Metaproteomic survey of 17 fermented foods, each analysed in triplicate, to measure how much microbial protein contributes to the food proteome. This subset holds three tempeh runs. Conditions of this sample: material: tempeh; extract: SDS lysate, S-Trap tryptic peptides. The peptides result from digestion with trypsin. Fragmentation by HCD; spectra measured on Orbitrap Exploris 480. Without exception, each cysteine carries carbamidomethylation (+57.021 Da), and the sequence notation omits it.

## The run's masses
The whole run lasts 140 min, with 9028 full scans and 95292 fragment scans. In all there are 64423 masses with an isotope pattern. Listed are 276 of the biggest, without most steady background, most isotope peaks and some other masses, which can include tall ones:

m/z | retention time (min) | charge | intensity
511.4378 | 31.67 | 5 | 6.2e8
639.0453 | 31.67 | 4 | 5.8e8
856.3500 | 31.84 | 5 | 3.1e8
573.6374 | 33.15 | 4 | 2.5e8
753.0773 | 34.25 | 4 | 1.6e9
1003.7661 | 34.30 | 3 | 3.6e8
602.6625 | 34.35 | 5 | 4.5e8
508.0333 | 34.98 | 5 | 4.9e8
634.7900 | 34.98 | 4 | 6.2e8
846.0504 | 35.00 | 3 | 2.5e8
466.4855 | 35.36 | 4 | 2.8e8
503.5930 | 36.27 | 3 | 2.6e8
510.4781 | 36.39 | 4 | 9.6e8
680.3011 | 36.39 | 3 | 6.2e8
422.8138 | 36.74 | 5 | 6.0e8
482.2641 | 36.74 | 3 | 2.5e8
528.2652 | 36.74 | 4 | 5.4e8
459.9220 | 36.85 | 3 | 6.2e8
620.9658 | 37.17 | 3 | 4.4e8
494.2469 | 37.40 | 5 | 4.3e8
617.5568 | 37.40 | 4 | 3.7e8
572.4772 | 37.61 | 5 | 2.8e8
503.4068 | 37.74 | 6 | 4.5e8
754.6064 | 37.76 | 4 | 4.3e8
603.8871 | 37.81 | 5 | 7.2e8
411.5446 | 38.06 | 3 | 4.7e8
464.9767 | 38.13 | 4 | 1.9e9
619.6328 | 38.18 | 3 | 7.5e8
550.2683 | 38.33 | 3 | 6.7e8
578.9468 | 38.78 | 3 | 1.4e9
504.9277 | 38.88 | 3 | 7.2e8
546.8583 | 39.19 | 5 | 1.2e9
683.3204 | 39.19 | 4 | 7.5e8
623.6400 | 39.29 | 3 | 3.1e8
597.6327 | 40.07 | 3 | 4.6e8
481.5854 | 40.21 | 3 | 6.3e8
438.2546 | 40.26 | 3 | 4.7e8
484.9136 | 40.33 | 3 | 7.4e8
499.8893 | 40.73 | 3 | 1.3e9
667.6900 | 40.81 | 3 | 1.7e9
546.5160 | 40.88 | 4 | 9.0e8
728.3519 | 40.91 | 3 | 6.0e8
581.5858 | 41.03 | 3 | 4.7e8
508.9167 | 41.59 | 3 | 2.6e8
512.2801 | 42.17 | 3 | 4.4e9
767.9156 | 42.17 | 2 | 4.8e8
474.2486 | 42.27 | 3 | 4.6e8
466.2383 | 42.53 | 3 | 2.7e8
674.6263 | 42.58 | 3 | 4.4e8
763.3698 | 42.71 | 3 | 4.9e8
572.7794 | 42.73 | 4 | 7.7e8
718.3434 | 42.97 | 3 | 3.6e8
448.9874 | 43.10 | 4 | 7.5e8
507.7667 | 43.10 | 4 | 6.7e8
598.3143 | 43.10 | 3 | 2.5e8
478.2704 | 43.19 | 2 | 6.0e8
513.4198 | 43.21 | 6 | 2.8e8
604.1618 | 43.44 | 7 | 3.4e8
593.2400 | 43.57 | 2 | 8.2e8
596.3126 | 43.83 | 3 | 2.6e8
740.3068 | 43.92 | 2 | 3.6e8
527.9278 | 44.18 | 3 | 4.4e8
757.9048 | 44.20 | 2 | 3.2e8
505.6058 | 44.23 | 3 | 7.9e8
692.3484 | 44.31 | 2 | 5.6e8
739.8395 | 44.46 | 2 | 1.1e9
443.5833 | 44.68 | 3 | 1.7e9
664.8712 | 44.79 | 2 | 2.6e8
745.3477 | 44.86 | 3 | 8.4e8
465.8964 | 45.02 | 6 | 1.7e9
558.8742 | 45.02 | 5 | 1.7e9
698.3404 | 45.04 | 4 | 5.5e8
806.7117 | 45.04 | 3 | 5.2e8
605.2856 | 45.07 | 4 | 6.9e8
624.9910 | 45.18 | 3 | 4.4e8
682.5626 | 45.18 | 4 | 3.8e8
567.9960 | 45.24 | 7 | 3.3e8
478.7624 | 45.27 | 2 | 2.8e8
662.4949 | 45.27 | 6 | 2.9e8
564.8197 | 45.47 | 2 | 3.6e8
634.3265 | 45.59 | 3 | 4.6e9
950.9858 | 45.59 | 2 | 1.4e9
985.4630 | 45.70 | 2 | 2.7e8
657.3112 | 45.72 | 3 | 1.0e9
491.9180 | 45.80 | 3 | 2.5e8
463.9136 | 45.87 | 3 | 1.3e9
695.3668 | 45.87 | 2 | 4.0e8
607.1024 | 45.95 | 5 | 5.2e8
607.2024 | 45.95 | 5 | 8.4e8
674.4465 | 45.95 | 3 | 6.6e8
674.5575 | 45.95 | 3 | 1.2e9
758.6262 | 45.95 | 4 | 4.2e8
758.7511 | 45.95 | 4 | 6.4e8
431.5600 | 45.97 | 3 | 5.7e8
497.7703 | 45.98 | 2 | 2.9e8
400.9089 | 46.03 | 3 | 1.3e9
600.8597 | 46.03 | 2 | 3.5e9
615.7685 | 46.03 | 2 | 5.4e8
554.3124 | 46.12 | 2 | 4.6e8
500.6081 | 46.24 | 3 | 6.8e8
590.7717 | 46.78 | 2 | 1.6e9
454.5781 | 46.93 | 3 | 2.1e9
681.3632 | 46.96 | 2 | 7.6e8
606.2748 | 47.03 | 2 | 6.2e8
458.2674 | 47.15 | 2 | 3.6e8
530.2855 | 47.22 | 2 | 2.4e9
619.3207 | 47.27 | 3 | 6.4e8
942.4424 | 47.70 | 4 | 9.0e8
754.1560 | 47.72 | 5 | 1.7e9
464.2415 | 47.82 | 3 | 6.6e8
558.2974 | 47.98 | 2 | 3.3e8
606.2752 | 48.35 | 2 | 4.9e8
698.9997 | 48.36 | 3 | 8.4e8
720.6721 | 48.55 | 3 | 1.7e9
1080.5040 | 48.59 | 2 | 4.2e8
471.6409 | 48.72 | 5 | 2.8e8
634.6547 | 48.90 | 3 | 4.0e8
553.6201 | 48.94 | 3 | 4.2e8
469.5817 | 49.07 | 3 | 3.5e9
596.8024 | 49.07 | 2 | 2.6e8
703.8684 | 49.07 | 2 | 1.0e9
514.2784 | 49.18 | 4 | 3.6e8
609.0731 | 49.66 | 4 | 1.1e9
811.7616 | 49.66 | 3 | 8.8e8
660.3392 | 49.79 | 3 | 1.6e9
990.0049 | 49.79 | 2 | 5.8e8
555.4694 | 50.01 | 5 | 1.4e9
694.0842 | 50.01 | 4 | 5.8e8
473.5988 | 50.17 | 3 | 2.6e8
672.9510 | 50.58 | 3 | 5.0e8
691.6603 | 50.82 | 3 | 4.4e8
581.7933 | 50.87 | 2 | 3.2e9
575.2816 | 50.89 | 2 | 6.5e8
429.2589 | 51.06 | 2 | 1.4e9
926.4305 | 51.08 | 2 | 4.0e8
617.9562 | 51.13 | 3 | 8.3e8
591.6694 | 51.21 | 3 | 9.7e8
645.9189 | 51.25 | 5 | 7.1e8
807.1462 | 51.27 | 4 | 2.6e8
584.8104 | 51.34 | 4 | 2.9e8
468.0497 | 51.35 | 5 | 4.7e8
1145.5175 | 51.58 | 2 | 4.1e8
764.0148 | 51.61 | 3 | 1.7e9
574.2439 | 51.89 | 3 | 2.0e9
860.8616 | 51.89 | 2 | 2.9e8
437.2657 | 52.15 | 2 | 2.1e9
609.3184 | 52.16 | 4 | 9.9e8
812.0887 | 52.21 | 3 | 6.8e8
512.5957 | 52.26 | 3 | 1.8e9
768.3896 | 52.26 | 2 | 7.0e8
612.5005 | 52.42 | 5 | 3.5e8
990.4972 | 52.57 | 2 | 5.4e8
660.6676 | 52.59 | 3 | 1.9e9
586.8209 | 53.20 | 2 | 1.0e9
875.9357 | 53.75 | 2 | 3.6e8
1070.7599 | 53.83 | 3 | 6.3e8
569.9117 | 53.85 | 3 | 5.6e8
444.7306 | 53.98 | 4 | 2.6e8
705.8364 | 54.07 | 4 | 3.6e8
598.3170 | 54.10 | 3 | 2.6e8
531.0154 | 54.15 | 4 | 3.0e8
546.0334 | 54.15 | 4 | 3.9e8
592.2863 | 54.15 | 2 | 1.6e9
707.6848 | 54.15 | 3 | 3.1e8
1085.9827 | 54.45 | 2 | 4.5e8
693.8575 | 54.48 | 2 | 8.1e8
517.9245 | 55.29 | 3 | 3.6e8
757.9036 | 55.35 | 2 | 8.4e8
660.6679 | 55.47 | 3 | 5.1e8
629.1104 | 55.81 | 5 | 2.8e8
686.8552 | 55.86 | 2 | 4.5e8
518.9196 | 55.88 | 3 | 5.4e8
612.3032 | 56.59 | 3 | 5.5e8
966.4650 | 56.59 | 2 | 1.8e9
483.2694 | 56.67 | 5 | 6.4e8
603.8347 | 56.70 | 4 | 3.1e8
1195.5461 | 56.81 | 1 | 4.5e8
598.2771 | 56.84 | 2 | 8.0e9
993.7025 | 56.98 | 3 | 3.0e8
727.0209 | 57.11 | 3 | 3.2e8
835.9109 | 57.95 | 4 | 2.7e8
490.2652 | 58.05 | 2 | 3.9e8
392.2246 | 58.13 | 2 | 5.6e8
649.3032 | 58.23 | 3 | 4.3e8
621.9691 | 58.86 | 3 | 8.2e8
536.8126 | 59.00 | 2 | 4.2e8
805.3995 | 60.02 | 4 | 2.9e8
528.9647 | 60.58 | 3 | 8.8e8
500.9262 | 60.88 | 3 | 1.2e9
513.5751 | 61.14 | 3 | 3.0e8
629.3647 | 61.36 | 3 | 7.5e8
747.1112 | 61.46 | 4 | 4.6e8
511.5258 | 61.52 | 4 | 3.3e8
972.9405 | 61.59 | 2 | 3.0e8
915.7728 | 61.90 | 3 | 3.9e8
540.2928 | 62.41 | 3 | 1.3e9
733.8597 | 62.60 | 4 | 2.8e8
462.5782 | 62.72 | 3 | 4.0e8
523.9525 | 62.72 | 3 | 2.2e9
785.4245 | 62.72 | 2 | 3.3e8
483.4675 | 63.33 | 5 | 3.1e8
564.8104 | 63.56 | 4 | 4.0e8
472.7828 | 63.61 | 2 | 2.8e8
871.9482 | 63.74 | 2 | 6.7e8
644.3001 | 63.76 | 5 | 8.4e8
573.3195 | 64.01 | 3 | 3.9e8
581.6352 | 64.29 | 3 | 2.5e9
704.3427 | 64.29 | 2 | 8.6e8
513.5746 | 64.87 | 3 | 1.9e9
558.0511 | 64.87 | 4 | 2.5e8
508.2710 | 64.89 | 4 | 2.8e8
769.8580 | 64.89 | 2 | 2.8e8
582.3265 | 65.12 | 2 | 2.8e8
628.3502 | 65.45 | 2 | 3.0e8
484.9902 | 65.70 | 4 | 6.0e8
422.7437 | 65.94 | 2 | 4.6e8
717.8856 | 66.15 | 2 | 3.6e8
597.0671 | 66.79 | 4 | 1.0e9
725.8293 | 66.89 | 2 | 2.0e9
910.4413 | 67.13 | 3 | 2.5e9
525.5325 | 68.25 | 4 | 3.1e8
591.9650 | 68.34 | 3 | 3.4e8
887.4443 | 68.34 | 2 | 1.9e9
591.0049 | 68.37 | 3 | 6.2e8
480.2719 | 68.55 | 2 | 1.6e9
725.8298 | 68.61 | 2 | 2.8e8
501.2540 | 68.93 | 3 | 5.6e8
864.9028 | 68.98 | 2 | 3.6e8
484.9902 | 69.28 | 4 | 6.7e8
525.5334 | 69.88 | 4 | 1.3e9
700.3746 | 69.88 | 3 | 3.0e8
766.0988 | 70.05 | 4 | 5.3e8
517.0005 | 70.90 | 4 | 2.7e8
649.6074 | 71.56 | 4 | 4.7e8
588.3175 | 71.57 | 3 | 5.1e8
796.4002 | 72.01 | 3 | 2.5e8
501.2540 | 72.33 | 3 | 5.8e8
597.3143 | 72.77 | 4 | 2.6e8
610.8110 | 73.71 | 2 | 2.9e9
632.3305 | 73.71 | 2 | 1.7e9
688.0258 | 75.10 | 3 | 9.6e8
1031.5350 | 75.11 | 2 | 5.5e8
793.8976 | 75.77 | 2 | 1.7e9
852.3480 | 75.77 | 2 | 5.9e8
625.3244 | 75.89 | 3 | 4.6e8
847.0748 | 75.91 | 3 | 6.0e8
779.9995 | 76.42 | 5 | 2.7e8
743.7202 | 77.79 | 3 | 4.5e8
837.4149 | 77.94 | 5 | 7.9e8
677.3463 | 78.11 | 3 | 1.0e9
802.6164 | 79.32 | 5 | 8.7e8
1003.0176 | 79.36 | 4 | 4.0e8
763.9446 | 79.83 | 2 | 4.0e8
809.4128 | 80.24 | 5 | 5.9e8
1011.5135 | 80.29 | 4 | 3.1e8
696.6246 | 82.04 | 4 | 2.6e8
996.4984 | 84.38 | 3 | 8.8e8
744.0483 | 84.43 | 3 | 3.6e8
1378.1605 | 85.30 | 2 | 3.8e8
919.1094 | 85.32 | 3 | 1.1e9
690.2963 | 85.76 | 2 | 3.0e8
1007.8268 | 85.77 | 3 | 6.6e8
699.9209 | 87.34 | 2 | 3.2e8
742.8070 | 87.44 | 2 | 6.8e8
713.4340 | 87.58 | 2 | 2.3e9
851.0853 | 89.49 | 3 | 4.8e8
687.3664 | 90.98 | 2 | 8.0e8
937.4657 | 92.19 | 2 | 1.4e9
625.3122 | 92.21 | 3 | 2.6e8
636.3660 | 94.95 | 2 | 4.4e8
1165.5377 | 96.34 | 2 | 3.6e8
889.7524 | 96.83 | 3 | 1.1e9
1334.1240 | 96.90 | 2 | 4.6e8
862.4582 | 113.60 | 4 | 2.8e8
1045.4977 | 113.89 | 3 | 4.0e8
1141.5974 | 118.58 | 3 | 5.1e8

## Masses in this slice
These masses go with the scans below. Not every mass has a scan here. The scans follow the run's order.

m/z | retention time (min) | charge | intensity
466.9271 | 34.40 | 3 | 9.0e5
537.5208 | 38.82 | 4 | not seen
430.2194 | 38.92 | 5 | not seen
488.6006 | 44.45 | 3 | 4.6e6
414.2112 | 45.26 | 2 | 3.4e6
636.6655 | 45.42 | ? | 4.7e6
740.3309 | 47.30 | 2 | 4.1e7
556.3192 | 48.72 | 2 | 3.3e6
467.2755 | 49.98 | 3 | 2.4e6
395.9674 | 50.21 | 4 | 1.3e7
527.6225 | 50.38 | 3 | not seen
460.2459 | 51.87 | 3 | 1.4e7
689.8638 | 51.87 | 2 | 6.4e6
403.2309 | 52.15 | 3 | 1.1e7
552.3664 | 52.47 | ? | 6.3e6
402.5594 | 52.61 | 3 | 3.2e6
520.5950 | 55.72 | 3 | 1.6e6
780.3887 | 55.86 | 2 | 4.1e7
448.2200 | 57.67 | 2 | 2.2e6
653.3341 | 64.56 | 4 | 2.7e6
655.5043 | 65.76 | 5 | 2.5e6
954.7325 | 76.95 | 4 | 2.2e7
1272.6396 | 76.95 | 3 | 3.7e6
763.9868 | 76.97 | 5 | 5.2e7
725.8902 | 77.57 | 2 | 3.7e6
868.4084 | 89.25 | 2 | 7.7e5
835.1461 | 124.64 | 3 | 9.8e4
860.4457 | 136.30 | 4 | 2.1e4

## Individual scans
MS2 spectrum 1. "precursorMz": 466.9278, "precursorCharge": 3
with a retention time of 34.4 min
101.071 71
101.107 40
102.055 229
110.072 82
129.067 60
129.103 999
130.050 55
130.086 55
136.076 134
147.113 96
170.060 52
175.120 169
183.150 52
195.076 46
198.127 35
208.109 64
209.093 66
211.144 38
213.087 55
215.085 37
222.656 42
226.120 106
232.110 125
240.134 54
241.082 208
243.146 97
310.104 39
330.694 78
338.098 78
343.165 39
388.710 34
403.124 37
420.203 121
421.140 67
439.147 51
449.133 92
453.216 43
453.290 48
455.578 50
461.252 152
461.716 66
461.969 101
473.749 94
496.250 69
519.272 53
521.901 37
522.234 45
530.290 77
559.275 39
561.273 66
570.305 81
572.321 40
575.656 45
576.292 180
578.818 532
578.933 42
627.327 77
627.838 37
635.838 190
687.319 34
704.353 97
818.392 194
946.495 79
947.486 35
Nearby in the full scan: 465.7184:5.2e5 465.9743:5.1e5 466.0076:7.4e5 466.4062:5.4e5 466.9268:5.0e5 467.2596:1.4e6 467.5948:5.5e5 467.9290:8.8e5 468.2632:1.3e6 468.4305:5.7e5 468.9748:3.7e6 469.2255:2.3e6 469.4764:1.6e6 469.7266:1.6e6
Assigned peaks: 101.107 = a(1), 129.103 = y(1)-H2O, 130.086 = y(1)-NH3, 147.113 = y(1), 226.120 = b(2)-NH3, 243.146 = b(2), 453.290 = b(4), 461.252 = p-NH3+++, 473.749 = y(8)++, 530.290 = y(9)++, 570.305 = b(10)++, 578.818 = y(10)++, 627.327 = y(11)-NH3++, 635.838 = y(11)++, 687.319 = y(6)-NH3, 704.353 = y(6), 818.392 = y(7), 946.495 = y(8)
Candidate peptides:
1) KNPLKNLN[-17.0265]SM[+15.9949]LK, speculative
2) KNPLKN[-17.0265]LNSM[+15.9949]LK, speculative

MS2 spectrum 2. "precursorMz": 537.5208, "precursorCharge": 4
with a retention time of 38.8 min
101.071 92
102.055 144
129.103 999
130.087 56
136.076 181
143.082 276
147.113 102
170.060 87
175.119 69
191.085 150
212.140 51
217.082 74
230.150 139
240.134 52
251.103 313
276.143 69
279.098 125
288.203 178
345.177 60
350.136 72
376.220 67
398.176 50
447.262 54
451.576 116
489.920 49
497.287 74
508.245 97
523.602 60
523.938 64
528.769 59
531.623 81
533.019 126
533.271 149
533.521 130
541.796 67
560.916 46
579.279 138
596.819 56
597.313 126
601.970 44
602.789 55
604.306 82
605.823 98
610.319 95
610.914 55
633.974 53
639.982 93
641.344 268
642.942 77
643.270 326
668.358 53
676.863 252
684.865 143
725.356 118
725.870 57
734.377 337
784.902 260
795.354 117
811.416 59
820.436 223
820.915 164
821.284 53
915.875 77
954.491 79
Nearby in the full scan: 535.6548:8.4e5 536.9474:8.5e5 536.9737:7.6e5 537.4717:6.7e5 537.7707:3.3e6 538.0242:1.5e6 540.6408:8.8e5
Assigned peaks: 101.071 = imm(Q), 129.103 = y(1)-H2O, 130.087 = y(1)-NH3, 136.076 = imm(Y), 143.082 = internal AA, 147.113 = y(1), 212.140 = b(2)-H2O, 217.082 = internal TD, 230.150 = b(2), 251.103 = internal DY-CO, 279.098 = internal DY, 345.177 = b(3), 350.136 = internal DYA, 376.220 = y(3), 398.176 = b(7)++, 447.262 = y(4), 451.576 = y(12)+++, 489.920 = y(13)+++, 508.245 = b(4), 523.602 = y(14)+++, 523.938 = y(14)+++ 13C, 533.019 = p-H2O++++, 533.271 = p-NH3++++, 533.521 = p-NH3++++ 13C, 541.796 = y(9)++, 579.279 = b(5), 596.819 = y(10)-H2O++, 597.313 = y(10)-NH3++, 605.823 = y(10)++, 610.319 = y(5), 639.982 = y(17)+++, 641.344 = y(11)++, 676.863 = y(12)++, 725.870 = y(13)-NH3++, 734.377 = y(13)++, 784.902 = y(14)++, 795.354 = b(7), 811.416 = y(15)-H2O++, 954.491 = y(8)
Candidate peptides:
1) TKDYATDAAQKTKDYATQK, firm

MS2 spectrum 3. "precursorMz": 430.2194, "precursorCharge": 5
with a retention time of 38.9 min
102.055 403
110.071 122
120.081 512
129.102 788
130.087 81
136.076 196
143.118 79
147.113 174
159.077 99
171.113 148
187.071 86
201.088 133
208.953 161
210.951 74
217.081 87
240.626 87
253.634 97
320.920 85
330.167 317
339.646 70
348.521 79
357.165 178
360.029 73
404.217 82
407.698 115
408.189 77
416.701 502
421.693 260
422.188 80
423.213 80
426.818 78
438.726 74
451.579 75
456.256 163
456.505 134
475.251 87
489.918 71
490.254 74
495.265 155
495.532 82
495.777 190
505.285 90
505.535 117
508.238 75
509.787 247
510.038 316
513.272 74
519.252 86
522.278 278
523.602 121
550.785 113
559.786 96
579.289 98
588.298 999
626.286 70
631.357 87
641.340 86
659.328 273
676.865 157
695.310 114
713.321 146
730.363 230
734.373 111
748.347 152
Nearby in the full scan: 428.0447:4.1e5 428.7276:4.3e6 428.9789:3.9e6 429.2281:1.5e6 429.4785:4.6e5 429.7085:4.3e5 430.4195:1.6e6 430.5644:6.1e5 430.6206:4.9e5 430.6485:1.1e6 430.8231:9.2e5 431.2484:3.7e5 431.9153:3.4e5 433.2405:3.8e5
Same neutral mass as scan 2, in a different charge state and at about the same time. The peaks in common include scan 2's b(4), y(1), y(11)++, y(12)++, y(12)+++, y(13)++, y(13)+++ and y(14)+++.
Assigned peaks: 129.102 = y(1)-H2O, 130.087 = y(1)-NH3, 136.076 = imm(Y), 147.113 = y(1), 404.217 = y(10)+++, 426.818 = p-NH3^5, 451.579 = y(12)+++, 489.918 = y(13)+++, 490.254 = y(13)+++ 13C, 508.238 = b(4), 523.602 = y(14)+++, 641.340 = y(11)++, 676.865 = y(12)++, 734.373 = y(13)++
Candidate peptides:
1) TKDYATDAAQKTKDYATQK, good

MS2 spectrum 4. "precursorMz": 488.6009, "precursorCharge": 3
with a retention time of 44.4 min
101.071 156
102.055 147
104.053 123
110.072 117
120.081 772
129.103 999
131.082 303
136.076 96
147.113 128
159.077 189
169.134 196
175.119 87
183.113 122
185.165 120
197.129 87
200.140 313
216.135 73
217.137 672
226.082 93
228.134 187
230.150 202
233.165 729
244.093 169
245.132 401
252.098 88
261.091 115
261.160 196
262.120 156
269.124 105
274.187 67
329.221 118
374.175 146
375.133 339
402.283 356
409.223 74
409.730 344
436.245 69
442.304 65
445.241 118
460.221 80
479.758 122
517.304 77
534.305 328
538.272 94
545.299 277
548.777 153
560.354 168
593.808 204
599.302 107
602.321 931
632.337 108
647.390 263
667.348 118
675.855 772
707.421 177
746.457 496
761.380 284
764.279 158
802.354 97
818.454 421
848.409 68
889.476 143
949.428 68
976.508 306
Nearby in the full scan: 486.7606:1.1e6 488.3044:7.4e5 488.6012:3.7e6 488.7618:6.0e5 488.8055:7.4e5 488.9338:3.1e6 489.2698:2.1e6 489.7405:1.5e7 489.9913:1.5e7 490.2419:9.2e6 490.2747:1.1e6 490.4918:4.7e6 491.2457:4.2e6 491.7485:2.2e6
Assigned peaks: 102.055 = imm(E), 120.081 = imm(F), 129.103 = y(1)-H2O, 147.113 = y(1), 233.165 = a(2), 261.160 = b(2), 329.221 = internal LSK, 402.283 = y(3), 445.241 = y(7)++, 545.299 = y(9)++, 593.808 = y(10)-NH3++, 602.321 = y(10)++, 632.337 = y(5), 667.348 = y(11)-NH3++, 675.855 = y(11)++, 761.380 = y(6), 889.476 = y(7), 976.508 = y(8)
Candidate peptides:
1) LFNLSKEDDVRK, firm

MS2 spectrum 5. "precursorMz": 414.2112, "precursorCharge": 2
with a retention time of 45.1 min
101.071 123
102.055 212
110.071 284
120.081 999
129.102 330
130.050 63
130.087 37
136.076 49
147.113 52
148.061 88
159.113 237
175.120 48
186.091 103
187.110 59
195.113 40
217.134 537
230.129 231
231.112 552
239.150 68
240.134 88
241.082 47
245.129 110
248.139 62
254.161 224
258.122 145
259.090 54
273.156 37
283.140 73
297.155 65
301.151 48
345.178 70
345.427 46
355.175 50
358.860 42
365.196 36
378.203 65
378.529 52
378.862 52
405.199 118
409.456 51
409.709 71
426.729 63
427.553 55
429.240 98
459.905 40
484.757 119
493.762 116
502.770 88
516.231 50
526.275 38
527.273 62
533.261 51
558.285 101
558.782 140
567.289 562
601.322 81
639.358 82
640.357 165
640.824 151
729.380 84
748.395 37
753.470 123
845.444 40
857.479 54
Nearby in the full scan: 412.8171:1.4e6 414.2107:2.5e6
Assigned peaks: none
Candidate peptides: unknown

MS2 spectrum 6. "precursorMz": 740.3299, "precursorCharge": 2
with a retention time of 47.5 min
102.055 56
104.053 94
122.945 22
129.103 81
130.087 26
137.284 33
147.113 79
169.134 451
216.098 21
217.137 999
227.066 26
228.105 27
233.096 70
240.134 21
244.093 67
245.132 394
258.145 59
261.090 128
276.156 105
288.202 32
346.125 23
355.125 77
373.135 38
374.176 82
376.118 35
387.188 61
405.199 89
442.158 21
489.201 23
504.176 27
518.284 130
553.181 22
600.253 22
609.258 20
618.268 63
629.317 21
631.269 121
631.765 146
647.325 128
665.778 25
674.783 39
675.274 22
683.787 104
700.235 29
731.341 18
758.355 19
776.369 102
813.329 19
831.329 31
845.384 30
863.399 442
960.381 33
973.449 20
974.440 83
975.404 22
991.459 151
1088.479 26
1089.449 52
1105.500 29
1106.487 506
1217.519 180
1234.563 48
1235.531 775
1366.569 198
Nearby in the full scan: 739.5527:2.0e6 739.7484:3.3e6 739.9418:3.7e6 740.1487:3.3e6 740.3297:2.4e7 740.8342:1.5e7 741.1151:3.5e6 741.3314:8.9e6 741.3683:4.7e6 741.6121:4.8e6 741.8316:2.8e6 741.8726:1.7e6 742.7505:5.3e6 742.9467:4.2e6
Assigned peaks: 102.055 = imm(E), 104.053 = imm(M), 129.103 = y(1)-H2O, 130.087 = y(1)-NH3, 147.113 = y(1), 216.098 = internal QS, 217.137 = a(2), 233.096 = internal ME-CO, 244.093 = internal N[+0.9840]Q, 245.132 = b(2), 258.145 = y(2)-H2O, 261.090 = internal ME, 276.156 = y(2), 346.125 = internal SEE, 355.125 = internal EN[+0.9840]Q-H2O, 373.135 = internal EN[+0.9840]Q, 374.176 = b(3), 376.118 = internal MEN[+0.9840], 387.188 = y(3)-H2O, 405.199 = y(3), 489.201 = b(4), 504.176 = internal MEN[+0.9840]Q, 518.284 = y(4), 609.258 = y(10)-H2O++, 618.268 = y(10)++, 629.317 = y(5)-H2O, 647.325 = y(5), 674.783 = y(11)-H2O++, 675.274 = y(11)-NH3++, 683.787 = y(11)++, 758.355 = y(6)-H2O, 776.369 = y(6), 845.384 = y(7)-H2O, 863.399 = y(7), 973.449 = y(8)-H2O, 974.440 = y(8)-NH3, 991.459 = y(8), 1088.479 = y(9)-H2O, 1089.449 = y(9)-NH3, 1106.487 = y(9), 1217.519 = y(10)-H2O, 1235.531 = y(10), 1366.569 = y(11)
Candidate peptides:
1) IMEN[+0.9840]QSEELEEK, firm

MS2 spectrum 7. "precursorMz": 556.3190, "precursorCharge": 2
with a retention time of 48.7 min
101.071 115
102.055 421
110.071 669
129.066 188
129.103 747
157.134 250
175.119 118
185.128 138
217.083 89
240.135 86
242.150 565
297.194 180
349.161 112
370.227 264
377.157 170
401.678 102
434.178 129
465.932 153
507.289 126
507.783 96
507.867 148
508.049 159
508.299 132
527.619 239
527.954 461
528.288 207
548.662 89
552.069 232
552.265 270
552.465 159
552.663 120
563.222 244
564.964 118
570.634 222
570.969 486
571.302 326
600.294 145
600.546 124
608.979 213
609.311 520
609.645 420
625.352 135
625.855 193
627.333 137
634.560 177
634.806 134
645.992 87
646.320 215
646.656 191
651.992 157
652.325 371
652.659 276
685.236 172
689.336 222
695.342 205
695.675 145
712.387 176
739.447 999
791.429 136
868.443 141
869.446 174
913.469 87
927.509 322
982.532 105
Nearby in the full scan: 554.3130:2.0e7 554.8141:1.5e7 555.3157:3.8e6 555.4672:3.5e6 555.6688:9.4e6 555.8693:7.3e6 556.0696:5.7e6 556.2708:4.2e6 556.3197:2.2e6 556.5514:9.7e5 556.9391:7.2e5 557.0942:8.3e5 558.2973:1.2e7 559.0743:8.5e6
Assigned peaks: 102.055 = imm(E), 129.103 = y(1)-H2O, 157.134 = a(2), 185.128 = b(2), 242.150 = b(3), 370.227 = y(6)++, 739.447 = y(6), 927.509 = y(8)
Candidate peptides:
1) ALGMPLERPK, good

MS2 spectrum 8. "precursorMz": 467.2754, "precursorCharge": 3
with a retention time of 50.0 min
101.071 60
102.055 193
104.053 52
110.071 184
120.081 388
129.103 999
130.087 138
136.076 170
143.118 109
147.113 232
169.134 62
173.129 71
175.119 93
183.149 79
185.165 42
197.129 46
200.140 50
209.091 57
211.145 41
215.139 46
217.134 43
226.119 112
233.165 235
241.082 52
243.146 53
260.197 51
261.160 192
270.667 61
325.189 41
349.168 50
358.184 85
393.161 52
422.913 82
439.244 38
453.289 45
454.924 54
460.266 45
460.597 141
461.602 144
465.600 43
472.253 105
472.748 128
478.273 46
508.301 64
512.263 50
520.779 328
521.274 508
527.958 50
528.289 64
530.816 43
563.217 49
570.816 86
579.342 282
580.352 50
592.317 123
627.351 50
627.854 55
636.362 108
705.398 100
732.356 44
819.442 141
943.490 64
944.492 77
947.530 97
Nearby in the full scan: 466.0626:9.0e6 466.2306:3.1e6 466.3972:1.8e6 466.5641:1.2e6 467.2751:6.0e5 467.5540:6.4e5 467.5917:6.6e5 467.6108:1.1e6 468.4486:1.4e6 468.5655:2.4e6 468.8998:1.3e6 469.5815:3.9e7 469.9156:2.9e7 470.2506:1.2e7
Assigned peaks: 104.053 = imm(M), 129.103 = y(1)-H2O, 130.087 = y(1)-NH3, 147.113 = y(1), 226.119 = b(2)-NH3, 243.146 = b(2), 260.197 = y(2), 325.189 = internal NPL, 453.289 = b(4), 460.266 = y(4)-H2O, 461.602 = p-NH3+++, 478.273 = y(4), 530.816 = y(9)++, 570.816 = b(10)++, 579.342 = y(10)++, 592.317 = y(5), 627.351 = b(11)++, 627.854 = y(11)-NH3++, 636.362 = y(11)++, 705.398 = y(6), 819.442 = y(7), 947.530 = y(8)
Candidate peptides:
1) KNPLKNLNSMLK, firm

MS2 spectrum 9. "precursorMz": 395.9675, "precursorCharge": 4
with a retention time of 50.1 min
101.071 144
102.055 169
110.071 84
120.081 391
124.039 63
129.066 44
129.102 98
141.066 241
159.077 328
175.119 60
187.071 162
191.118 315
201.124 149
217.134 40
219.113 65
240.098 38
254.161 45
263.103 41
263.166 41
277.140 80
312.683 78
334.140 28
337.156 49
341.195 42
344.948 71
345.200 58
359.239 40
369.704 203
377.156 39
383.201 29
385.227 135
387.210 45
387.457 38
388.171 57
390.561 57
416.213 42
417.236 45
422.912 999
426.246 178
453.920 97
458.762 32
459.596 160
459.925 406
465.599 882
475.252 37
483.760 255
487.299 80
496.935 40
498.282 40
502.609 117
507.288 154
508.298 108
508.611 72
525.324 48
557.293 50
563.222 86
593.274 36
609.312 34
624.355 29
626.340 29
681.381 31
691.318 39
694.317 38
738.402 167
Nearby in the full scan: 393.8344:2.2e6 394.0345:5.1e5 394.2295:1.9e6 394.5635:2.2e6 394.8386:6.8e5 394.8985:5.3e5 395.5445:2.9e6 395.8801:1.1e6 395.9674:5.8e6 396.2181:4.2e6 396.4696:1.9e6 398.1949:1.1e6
Assigned peaks: 101.071 = imm(Q), 102.055 = imm(E), 120.081 = imm(F), 159.077 = a(2), 175.119 = y(1), 187.071 = b(2), 254.161 = y(2)-H2O, 263.166 = y(4)++, 385.227 = y(6)++, 390.561 = y(9)+++, 422.912 = y(10)+++, 458.762 = y(7)++, 465.599 = y(11)+++, 498.282 = internal PRPF, 507.288 = y(8)++, 508.298 = y(4)-NH3, 508.611 = y(12)+++, 525.324 = y(4)
Candidate peptides:
1) GEQPRPFPFPRPR, firm

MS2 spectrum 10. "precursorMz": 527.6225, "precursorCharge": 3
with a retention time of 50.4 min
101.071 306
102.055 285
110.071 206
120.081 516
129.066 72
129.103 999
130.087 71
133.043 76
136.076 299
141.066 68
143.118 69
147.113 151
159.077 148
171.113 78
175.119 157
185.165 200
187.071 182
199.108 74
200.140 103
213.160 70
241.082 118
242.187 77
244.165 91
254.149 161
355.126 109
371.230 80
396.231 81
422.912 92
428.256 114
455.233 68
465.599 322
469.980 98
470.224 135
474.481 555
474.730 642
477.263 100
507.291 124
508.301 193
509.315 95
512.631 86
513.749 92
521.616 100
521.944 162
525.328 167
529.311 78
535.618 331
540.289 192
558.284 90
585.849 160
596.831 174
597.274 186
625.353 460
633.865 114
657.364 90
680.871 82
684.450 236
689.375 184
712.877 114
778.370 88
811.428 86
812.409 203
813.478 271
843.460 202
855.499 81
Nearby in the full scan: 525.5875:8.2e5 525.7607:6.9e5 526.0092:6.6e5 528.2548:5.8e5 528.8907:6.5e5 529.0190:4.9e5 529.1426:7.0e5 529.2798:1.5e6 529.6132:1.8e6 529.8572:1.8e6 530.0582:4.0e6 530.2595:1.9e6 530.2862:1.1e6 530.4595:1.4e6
The same neutral mass as scan 9, in a different charge state and at about the same time. Shared peaks include scan 9's b(2), y(1), y(4), y(8)++, y(10)+++ and y(11)+++.
Assigned peaks: 101.071 = imm(Q), 102.055 = imm(E), 120.081 = imm(F), 159.077 = a(2), 175.119 = y(1), 187.071 = b(2), 422.912 = y(10)+++, 455.233 = b(8)++, 465.599 = y(11)+++, 507.291 = y(8)++, 508.301 = y(4)-NH3, 521.616 = p-H2O+++, 521.944 = p-NH3+++, 525.328 = y(4), 625.353 = y(10)-NH3++, 633.865 = y(10)++, 689.375 = y(11)-NH3++, 812.409 = b(7)
Candidate peptides:
1) GEQPRPFPFPRPR, firm

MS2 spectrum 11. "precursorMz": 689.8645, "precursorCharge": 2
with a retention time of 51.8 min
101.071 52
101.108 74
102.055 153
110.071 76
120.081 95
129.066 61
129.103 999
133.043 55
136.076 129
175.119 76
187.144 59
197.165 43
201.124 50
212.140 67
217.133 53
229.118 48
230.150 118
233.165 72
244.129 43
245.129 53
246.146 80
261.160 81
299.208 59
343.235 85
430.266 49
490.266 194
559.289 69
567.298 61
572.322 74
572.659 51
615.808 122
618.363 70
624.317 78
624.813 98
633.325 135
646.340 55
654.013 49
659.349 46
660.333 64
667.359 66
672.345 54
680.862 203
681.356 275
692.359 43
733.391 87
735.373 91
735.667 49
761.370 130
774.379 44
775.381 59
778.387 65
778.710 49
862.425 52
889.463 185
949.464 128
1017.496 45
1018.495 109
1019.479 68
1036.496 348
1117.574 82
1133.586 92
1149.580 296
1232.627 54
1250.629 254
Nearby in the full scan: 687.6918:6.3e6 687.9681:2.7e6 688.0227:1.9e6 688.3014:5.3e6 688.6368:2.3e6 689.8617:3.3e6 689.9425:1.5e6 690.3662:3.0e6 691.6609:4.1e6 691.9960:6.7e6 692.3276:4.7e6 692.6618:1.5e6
Assigned peaks: 101.108 = a(1), 102.055 = imm(E), 120.081 = imm(F), 201.124 = internal IS, 212.140 = b(2)-H2O, 217.133 = internal PF-CO, 229.118 = y(2)-NH3, 230.150 = b(2), 244.129 = internal DK, 245.129 = internal PF, 246.146 = y(2), 343.235 = b(3), 430.266 = b(4), 490.266 = y(4), 567.298 = b(10)++, 615.808 = b(11)-NH3++, 618.363 = y(5), 624.317 = b(11)++, 646.340 = b(6), 680.862 = p-H2O++, 681.356 = p-NH3++, 733.391 = y(6), 761.370 = b(7), 862.425 = y(7), 889.463 = b(8), 949.464 = y(8), 1018.495 = y(9)-H2O, 1019.479 = y(9)-NH3, 1036.496 = y(9), 1133.586 = b(10), 1149.580 = y(10), 1232.627 = y(11)-H2O, 1250.629 = y(11)
Candidate peptides:
1) KTISSEDKPFNL, firm

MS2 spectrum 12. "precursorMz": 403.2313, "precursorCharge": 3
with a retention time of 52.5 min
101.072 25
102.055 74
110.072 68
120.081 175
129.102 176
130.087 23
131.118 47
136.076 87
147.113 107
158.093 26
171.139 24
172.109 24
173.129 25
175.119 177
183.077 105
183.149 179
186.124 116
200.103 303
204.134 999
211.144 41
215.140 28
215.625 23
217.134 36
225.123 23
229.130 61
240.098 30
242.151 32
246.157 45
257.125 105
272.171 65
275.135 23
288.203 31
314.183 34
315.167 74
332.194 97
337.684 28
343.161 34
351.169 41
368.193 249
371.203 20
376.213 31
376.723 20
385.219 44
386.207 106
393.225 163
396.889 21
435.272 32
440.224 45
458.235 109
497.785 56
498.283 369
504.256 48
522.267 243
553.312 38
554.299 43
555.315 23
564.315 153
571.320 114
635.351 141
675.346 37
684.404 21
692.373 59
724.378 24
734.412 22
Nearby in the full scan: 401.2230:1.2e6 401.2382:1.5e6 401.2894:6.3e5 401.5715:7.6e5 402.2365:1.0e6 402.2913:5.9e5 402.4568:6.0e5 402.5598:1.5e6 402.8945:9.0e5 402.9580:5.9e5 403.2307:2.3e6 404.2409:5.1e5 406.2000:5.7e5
Assigned peaks: 101.072 = imm(Q), 102.055 = imm(E), 120.081 = b(2)-H2O++, 158.093 = y(1)-NH3, 175.119 = y(1), 229.130 = y(2)-NH3, 246.157 = y(2), 315.167 = internal NSL, 371.203 = b(3), 393.225 = y(3), 440.224 = b(4)-H2O, 458.235 = b(4), 504.256 = y(4)-H2O, 522.267 = y(4), 553.312 = b(5)-H2O, 554.299 = b(5)-NH3, 571.320 = b(5), 635.351 = y(5), 684.404 = b(6)
Candidate peptides:
1) KQNSLLEFAR via the M+2 peak, firm

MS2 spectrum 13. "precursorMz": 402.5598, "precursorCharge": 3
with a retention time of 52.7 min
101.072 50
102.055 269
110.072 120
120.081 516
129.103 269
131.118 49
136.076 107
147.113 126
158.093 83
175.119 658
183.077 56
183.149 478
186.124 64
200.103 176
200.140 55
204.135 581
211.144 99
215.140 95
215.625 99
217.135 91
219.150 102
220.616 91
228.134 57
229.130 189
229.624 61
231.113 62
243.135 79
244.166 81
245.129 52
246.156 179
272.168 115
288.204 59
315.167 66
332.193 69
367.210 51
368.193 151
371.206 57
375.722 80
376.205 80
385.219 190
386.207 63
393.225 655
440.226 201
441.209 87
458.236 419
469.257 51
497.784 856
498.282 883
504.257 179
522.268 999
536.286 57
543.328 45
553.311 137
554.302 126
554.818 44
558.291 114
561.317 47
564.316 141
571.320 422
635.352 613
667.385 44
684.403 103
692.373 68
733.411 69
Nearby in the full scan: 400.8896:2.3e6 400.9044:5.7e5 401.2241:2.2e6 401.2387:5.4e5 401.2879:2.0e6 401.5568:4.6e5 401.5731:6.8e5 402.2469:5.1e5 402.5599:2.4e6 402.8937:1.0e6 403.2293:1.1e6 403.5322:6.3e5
Assigned peaks: 101.072 = imm(Q), 102.055 = imm(E), 120.081 = b(2)-H2O++, 158.093 = y(1)-NH3, 175.119 = y(1), 215.140 = internal LE-CO, 220.616 = b(4)-H2O++, 229.130 = y(2)-NH3, 229.624 = b(4)++, 243.135 = internal LE, 246.156 = y(2), 315.167 = internal NSL, 371.206 = b(3), 393.225 = y(3), 440.226 = b(4)-H2O, 441.209 = b(4)-NH3, 458.236 = b(4), 504.257 = y(4)-H2O, 522.268 = y(4), 543.328 = a(5), 553.311 = b(5)-H2O, 571.320 = b(5), 635.352 = y(5), 684.403 = b(6)
Candidate peptides:
1) KQNSLLEFAR, firm

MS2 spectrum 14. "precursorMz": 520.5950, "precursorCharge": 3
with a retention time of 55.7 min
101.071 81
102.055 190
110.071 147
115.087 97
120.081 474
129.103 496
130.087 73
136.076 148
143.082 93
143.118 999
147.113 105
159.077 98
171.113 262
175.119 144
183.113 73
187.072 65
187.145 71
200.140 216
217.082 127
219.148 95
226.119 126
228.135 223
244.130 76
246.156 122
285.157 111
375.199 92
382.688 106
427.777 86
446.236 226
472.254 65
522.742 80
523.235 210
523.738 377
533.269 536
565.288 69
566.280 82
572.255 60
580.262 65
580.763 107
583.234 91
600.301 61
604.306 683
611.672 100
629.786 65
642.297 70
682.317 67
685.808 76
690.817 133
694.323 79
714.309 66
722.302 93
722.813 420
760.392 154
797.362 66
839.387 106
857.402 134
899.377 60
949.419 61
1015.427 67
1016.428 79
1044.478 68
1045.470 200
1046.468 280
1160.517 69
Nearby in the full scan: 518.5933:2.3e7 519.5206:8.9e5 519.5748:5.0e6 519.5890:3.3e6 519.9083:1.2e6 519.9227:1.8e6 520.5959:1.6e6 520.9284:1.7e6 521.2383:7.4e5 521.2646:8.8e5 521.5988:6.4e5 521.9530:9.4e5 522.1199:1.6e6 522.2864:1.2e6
Assigned peaks: 101.071 = imm(Q), 102.055 = imm(E), 115.087 = a(2), 143.082 = b(2), 175.119 = y(1), 226.119 = b(3)-H2O, 228.135 = internal GVA, 244.130 = b(3), 246.156 = y(2), 375.199 = y(3), 446.236 = y(4), 533.269 = y(5), 600.301 = b(6), 604.306 = y(6), 760.392 = y(8), 839.387 = b(9)-H2O, 857.402 = b(9)
Candidate peptides:
1) AATLQDAEGVASAEAR, firm

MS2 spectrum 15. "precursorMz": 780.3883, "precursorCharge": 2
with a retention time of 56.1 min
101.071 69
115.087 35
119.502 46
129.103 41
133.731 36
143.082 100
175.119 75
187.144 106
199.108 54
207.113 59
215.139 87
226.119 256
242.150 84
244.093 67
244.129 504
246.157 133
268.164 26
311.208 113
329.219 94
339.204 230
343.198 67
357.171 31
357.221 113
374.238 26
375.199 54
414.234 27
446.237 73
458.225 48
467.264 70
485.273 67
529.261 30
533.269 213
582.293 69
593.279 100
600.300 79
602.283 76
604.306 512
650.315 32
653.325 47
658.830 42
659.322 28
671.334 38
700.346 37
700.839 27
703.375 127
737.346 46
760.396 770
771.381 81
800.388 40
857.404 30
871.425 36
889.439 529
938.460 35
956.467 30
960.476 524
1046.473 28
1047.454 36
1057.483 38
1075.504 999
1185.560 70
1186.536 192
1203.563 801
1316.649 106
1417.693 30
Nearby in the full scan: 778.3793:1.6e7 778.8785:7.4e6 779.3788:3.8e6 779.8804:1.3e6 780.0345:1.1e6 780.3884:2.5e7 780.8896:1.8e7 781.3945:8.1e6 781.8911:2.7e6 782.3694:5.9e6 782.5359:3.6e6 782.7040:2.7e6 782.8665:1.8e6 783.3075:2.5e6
Same neutral mass as scan 14, in a different charge state and at about the same time. Recurring here: that scan's b(9), y(1), y(2), y(3), y(4), y(5), y(6) and y(8).
Assigned peaks: 101.071 = imm(Q), 115.087 = a(2), 143.082 = b(2), 175.119 = y(1), 187.144 = internal TL-CO, 215.139 = internal TL, 226.119 = b(3)-H2O, 242.150 = internal LQ, 244.093 = internal QD, 244.129 = b(3), 246.157 = y(2), 339.204 = b(4)-H2O, 343.198 = internal TLQ, 375.199 = y(3), 414.234 = internal ATLQ, 446.237 = y(4), 458.225 = internal TLQD, 467.264 = b(5)-H2O, 485.273 = b(5), 533.269 = y(5), 582.293 = b(6)-H2O, 593.279 = y(12)-H2O++, 600.300 = b(6), 602.283 = y(12)++, 604.306 = y(6), 650.315 = y(13)-NH3++, 653.325 = b(7)-H2O, 658.830 = y(13)++, 671.334 = b(7), 700.346 = y(14)-H2O++, 700.839 = y(14)-NH3++, 703.375 = y(7), 760.396 = y(8), 771.381 = p-H2O++, 857.404 = b(9), 871.425 = y(9)-H2O, 889.439 = y(9), 938.460 = b(10)-H2O, 956.467 = b(10), 960.476 = y(10), 1057.483 = y(11)-H2O, 1075.504 = y(11), 1186.536 = y(12)-NH3, 1203.563 = y(12), 1316.649 = y(13), 1417.693 = y(14)
Candidate peptides:
1) AATLQDAEGVASAEAR, firm

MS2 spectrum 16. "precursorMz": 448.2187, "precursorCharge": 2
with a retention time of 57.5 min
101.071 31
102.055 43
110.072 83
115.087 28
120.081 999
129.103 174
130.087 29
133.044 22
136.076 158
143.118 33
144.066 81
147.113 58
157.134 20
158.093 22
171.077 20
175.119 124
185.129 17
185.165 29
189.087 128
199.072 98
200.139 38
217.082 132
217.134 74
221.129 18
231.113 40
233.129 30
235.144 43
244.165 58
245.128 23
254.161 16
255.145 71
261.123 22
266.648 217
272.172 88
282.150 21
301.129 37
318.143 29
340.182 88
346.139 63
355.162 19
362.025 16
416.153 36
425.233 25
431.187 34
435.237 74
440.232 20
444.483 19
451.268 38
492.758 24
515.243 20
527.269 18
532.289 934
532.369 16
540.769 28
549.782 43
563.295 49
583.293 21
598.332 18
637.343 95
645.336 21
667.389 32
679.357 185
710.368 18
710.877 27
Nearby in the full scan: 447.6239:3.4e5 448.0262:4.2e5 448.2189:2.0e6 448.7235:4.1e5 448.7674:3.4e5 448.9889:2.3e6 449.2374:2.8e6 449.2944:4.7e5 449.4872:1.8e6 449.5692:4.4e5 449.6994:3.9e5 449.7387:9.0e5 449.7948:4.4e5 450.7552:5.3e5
Assigned peaks: 120.081 = imm(F), 136.076 = imm(Y), 158.093 = y(1)-NH3, 175.119 = y(1), 189.087 = a(2), 199.072 = b(2)-H2O, 217.082 = b(2), 217.134 = internal FP-CO, 233.129 = internal PY-CO, 245.128 = internal FP, 254.161 = y(2)-H2O, 255.145 = y(2)-NH3, 261.123 = internal PY, 266.648 = y(4)++, 272.172 = y(2), 340.182 = y(5)++, 346.139 = b(3)-H2O, 435.237 = y(3), 532.289 = y(4), 679.357 = y(5)
Candidate peptides:
1) DTFPYPR, firm

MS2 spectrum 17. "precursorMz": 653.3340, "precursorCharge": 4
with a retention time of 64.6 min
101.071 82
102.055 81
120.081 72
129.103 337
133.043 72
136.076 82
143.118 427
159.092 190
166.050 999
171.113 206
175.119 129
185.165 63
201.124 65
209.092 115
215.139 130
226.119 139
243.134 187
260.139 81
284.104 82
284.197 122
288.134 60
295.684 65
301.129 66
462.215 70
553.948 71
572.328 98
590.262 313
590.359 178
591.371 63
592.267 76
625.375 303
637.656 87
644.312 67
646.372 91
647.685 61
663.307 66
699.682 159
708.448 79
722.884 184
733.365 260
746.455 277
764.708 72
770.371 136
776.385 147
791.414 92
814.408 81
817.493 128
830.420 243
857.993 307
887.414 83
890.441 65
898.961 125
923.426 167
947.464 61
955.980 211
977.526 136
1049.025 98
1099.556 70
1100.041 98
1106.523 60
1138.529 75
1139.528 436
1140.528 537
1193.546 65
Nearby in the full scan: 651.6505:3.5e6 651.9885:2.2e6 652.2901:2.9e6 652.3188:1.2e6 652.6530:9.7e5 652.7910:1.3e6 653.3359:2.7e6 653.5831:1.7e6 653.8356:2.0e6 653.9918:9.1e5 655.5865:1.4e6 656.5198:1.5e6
Assigned peaks: 101.071 = imm(Q), 102.055 = imm(E), 133.043 = imm(C(cam)), 143.118 = a(2), 159.092 = imm(W), 171.113 = b(2), 175.119 = y(1), 284.197 = b(3), 295.684 = y(5)++, 590.359 = y(5), 637.656 = y(17)+++, 699.682 = y(18)+++, 722.884 = y(13)++, 733.365 = y(19)+++, 746.455 = y(7), 776.385 = y(20)+++, 791.414 = y(14)++, 814.408 = b(7), 817.493 = y(8), 890.441 = y(16)-NH3++, 898.961 = y(16)++, 947.464 = y(17)-NH3++, 955.980 = y(17)++, 977.526 = y(9), 1049.025 = y(18)++, 1099.556 = y(19)++
Candidate peptides:
1) GLIETWNSQHPELQCAGVTVSKR, firm

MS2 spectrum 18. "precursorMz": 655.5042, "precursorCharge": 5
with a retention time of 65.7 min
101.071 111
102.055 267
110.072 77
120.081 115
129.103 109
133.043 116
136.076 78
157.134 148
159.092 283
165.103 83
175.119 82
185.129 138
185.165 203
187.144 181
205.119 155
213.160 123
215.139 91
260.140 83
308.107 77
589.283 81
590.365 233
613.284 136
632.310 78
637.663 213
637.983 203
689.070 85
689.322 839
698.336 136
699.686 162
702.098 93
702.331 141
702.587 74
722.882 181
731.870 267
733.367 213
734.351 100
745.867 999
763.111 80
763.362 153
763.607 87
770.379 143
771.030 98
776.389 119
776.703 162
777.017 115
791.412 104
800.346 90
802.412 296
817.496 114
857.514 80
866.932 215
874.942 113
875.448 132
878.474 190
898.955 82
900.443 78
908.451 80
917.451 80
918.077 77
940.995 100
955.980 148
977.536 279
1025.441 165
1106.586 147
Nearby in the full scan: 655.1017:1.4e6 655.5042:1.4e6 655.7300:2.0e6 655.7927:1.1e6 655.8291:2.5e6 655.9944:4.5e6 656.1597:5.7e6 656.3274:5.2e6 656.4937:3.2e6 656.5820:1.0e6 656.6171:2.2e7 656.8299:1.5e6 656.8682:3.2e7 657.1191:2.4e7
Assigned peaks: none
Candidate peptides: no confident match

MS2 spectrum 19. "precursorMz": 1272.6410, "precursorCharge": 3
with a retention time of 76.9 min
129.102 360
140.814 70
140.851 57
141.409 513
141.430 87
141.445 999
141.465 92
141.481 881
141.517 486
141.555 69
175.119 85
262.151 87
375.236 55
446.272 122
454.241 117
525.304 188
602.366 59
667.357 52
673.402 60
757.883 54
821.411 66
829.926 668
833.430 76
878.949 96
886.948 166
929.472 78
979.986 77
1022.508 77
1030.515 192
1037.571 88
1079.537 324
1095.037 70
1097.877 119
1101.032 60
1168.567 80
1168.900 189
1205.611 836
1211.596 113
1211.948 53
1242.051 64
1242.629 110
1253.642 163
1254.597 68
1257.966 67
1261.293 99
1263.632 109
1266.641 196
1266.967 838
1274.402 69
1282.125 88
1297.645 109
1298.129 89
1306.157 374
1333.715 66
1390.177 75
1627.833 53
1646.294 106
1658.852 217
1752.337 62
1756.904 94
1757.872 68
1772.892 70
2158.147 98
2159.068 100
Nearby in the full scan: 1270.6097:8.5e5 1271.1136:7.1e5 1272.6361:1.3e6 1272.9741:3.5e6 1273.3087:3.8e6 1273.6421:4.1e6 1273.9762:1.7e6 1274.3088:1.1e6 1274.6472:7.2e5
Assigned peaks: 175.119 = y(1), 262.151 = y(2), 375.236 = y(3), 446.272 = y(4), 454.241 = internal PNNK, 525.304 = b(5), 602.366 = y(6), 667.357 = y(12)++, 673.402 = y(7), 757.883 = b(14)++, 821.411 = y(15)-NH3++, 829.926 = y(15)++, 833.430 = y(8), 878.949 = b(16)++, 886.948 = y(16)++, 929.472 = b(17)++, 979.986 = y(17)++, 1022.508 = b(18)++, 1030.515 = y(18)++, 1037.571 = b(9), 1079.537 = b(19)++, 1095.037 = y(19)++, 1168.567 = y(31)+++, 1168.900 = y(31)+++ 13C, 1205.611 = y(11), 1253.642 = b(11), 1266.641 = p-H2O+++, 1266.967 = p-NH3+++, 1282.125 = y(23)++, 1297.645 = b(23)-NH3++, 1306.157 = b(23)++, 1333.715 = y(12), 1390.177 = y(25)++, 1627.833 = b(15), 1646.294 = y(29)++, 1658.852 = y(15), 1752.337 = y(31)++, 1756.904 = b(16), 1772.892 = y(16)
Candidate peptides:
1) ALKPDNRIESEGGFIETWNPNNKPFQCAGVALSR, firm

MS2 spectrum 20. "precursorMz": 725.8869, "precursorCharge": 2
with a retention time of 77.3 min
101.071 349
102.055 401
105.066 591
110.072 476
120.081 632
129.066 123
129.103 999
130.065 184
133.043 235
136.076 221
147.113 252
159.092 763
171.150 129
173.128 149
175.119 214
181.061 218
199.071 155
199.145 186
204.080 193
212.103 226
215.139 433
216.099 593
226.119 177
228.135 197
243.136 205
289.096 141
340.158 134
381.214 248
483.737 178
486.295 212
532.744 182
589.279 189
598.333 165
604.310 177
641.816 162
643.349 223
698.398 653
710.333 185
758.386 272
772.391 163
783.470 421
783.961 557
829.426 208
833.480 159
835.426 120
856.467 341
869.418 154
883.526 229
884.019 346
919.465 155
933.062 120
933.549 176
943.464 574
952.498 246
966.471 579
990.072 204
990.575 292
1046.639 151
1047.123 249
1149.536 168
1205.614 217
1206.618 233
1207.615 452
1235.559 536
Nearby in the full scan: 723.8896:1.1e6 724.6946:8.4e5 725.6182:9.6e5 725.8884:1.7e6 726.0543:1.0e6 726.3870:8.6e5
Assigned peaks: none
Candidate peptides: no reliable match

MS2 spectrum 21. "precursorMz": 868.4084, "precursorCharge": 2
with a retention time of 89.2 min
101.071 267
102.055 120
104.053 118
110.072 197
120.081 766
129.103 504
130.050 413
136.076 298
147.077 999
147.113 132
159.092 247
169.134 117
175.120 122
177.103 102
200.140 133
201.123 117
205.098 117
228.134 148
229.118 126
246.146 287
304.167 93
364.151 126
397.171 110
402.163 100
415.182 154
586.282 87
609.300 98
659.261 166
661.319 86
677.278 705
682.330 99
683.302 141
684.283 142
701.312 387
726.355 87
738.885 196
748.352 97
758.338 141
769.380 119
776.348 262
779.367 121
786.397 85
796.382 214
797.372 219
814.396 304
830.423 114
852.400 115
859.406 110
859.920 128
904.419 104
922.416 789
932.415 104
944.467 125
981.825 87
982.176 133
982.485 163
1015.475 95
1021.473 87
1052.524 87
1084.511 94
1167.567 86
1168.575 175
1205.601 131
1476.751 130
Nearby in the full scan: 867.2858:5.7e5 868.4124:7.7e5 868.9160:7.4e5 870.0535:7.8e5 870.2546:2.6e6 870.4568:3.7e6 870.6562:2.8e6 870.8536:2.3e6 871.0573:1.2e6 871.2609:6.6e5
Assigned peaks: 101.071 = imm(Q), 102.055 = imm(E), 120.081 = imm(F), 130.050 = y(1)-NH3, 147.077 = y(1), 201.123 = a(2), 228.134 = y(2)-H2O, 229.118 = b(2), 246.146 = y(2), 364.151 = internal TFD, 402.163 = internal TAND, 415.182 = internal PSET, 586.282 = b(6), 677.278 = internal PSETFD, 683.302 = b(7)-H2O, 684.283 = b(7)-NH3, 701.312 = b(7), 786.397 = a(8), 796.382 = b(8)-H2O, 797.372 = b(8)-NH3, 814.396 = b(8), 859.406 = p-H2O++, 922.416 = y(8)
Candidate peptides:
1) LDATANDIPSETFDVQ, good

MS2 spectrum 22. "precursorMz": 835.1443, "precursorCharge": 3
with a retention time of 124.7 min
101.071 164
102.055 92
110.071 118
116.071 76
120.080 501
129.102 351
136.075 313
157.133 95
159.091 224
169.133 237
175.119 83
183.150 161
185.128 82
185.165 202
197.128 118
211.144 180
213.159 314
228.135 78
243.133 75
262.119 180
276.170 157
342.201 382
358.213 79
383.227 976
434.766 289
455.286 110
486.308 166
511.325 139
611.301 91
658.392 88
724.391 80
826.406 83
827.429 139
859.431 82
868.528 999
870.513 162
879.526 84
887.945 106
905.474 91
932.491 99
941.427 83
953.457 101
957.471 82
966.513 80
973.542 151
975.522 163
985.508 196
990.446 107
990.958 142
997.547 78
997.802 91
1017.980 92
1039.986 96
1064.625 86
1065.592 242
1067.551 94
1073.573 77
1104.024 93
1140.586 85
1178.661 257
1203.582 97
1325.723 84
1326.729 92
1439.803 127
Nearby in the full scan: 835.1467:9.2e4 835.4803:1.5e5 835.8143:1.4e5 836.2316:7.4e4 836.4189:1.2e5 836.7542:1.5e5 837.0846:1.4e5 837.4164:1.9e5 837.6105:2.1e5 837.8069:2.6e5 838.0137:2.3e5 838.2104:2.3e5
Assigned peaks: 102.055 = imm(E), 120.080 = imm(F), 169.133 = internal PV-CO, 183.150 = internal LP-CO, 185.165 = a(2), 197.128 = internal PV, 211.144 = internal LP, 213.159 = b(2), 243.133 = internal LE, 262.119 = internal FN, 276.170 = internal FK, 342.201 = b(3), 358.213 = internal PLF, 383.227 = y(4), 434.766 = y(8)++, 455.286 = b(4), 486.308 = internal PLFK, 511.325 = y(5), 611.301 = internal PIDVEG, 658.392 = y(6), 868.528 = y(8), 879.526 = b(8), 1065.592 = b(10), 1178.661 = b(11), 1325.723 = b(12), 1326.729 = b(12) 13C
Candidate peptides:
1) VLELPIDVEGIFNPVPLFKPPGL, firm

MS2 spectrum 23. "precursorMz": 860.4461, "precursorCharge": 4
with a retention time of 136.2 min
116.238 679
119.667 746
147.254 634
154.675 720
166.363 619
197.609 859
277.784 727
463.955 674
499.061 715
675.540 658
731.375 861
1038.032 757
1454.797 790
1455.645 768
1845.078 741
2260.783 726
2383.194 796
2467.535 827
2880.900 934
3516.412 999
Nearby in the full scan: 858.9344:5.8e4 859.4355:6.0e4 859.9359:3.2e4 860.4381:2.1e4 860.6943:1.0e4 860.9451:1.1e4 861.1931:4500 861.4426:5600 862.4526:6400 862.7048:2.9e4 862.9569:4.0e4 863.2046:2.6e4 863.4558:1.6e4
Assigned peaks: none
Candidate peptides: unknown

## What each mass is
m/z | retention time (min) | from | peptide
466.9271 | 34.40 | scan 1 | KNPLKNLN[-17.0265]SM[+15.9949]LK (only a guess)
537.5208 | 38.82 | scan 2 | TKDYATDAAQKTKDYATQK
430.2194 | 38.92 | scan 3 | TKDYATDAAQKTKDYATQK
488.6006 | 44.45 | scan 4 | LFNLSKEDDVRK
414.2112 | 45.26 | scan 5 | no label
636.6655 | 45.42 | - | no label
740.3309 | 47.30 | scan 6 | IMEN[+0.9840]QSEELEEK
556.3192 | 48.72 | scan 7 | ALGMPLERPK
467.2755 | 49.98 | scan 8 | KNPLKNLNSMLK
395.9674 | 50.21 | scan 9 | GEQPRPFPFPRPR
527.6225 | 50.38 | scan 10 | GEQPRPFPFPRPR
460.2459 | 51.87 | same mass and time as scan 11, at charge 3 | KTISSEDKPFNL
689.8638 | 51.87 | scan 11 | KTISSEDKPFNL
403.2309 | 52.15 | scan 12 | KQNSLLEFAR via the M+2 peak
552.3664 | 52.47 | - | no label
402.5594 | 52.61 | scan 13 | KQNSLLEFAR
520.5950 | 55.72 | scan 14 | AATLQDAEGVASAEAR
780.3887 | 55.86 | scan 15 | AATLQDAEGVASAEAR
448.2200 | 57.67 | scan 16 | DTFPYPR
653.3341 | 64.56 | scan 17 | GLIETWNSQHPELQCAGVTVSKR
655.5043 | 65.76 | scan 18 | no label
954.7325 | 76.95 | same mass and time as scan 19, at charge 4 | ALKPDNRIESEGGFIETWNPNNKPFQCAGVALSR
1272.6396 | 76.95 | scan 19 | ALKPDNRIESEGGFIETWNPNNKPFQCAGVALSR
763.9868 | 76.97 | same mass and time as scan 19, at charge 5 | ALKPDNRIESEGGFIETWNPNNKPFQCAGVALSR
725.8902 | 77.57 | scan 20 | no label
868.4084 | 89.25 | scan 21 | LDATANDIPSETFDVQ
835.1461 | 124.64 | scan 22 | VLELPIDVEGIFNPVPLFKPPGL
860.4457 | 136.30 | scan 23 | no label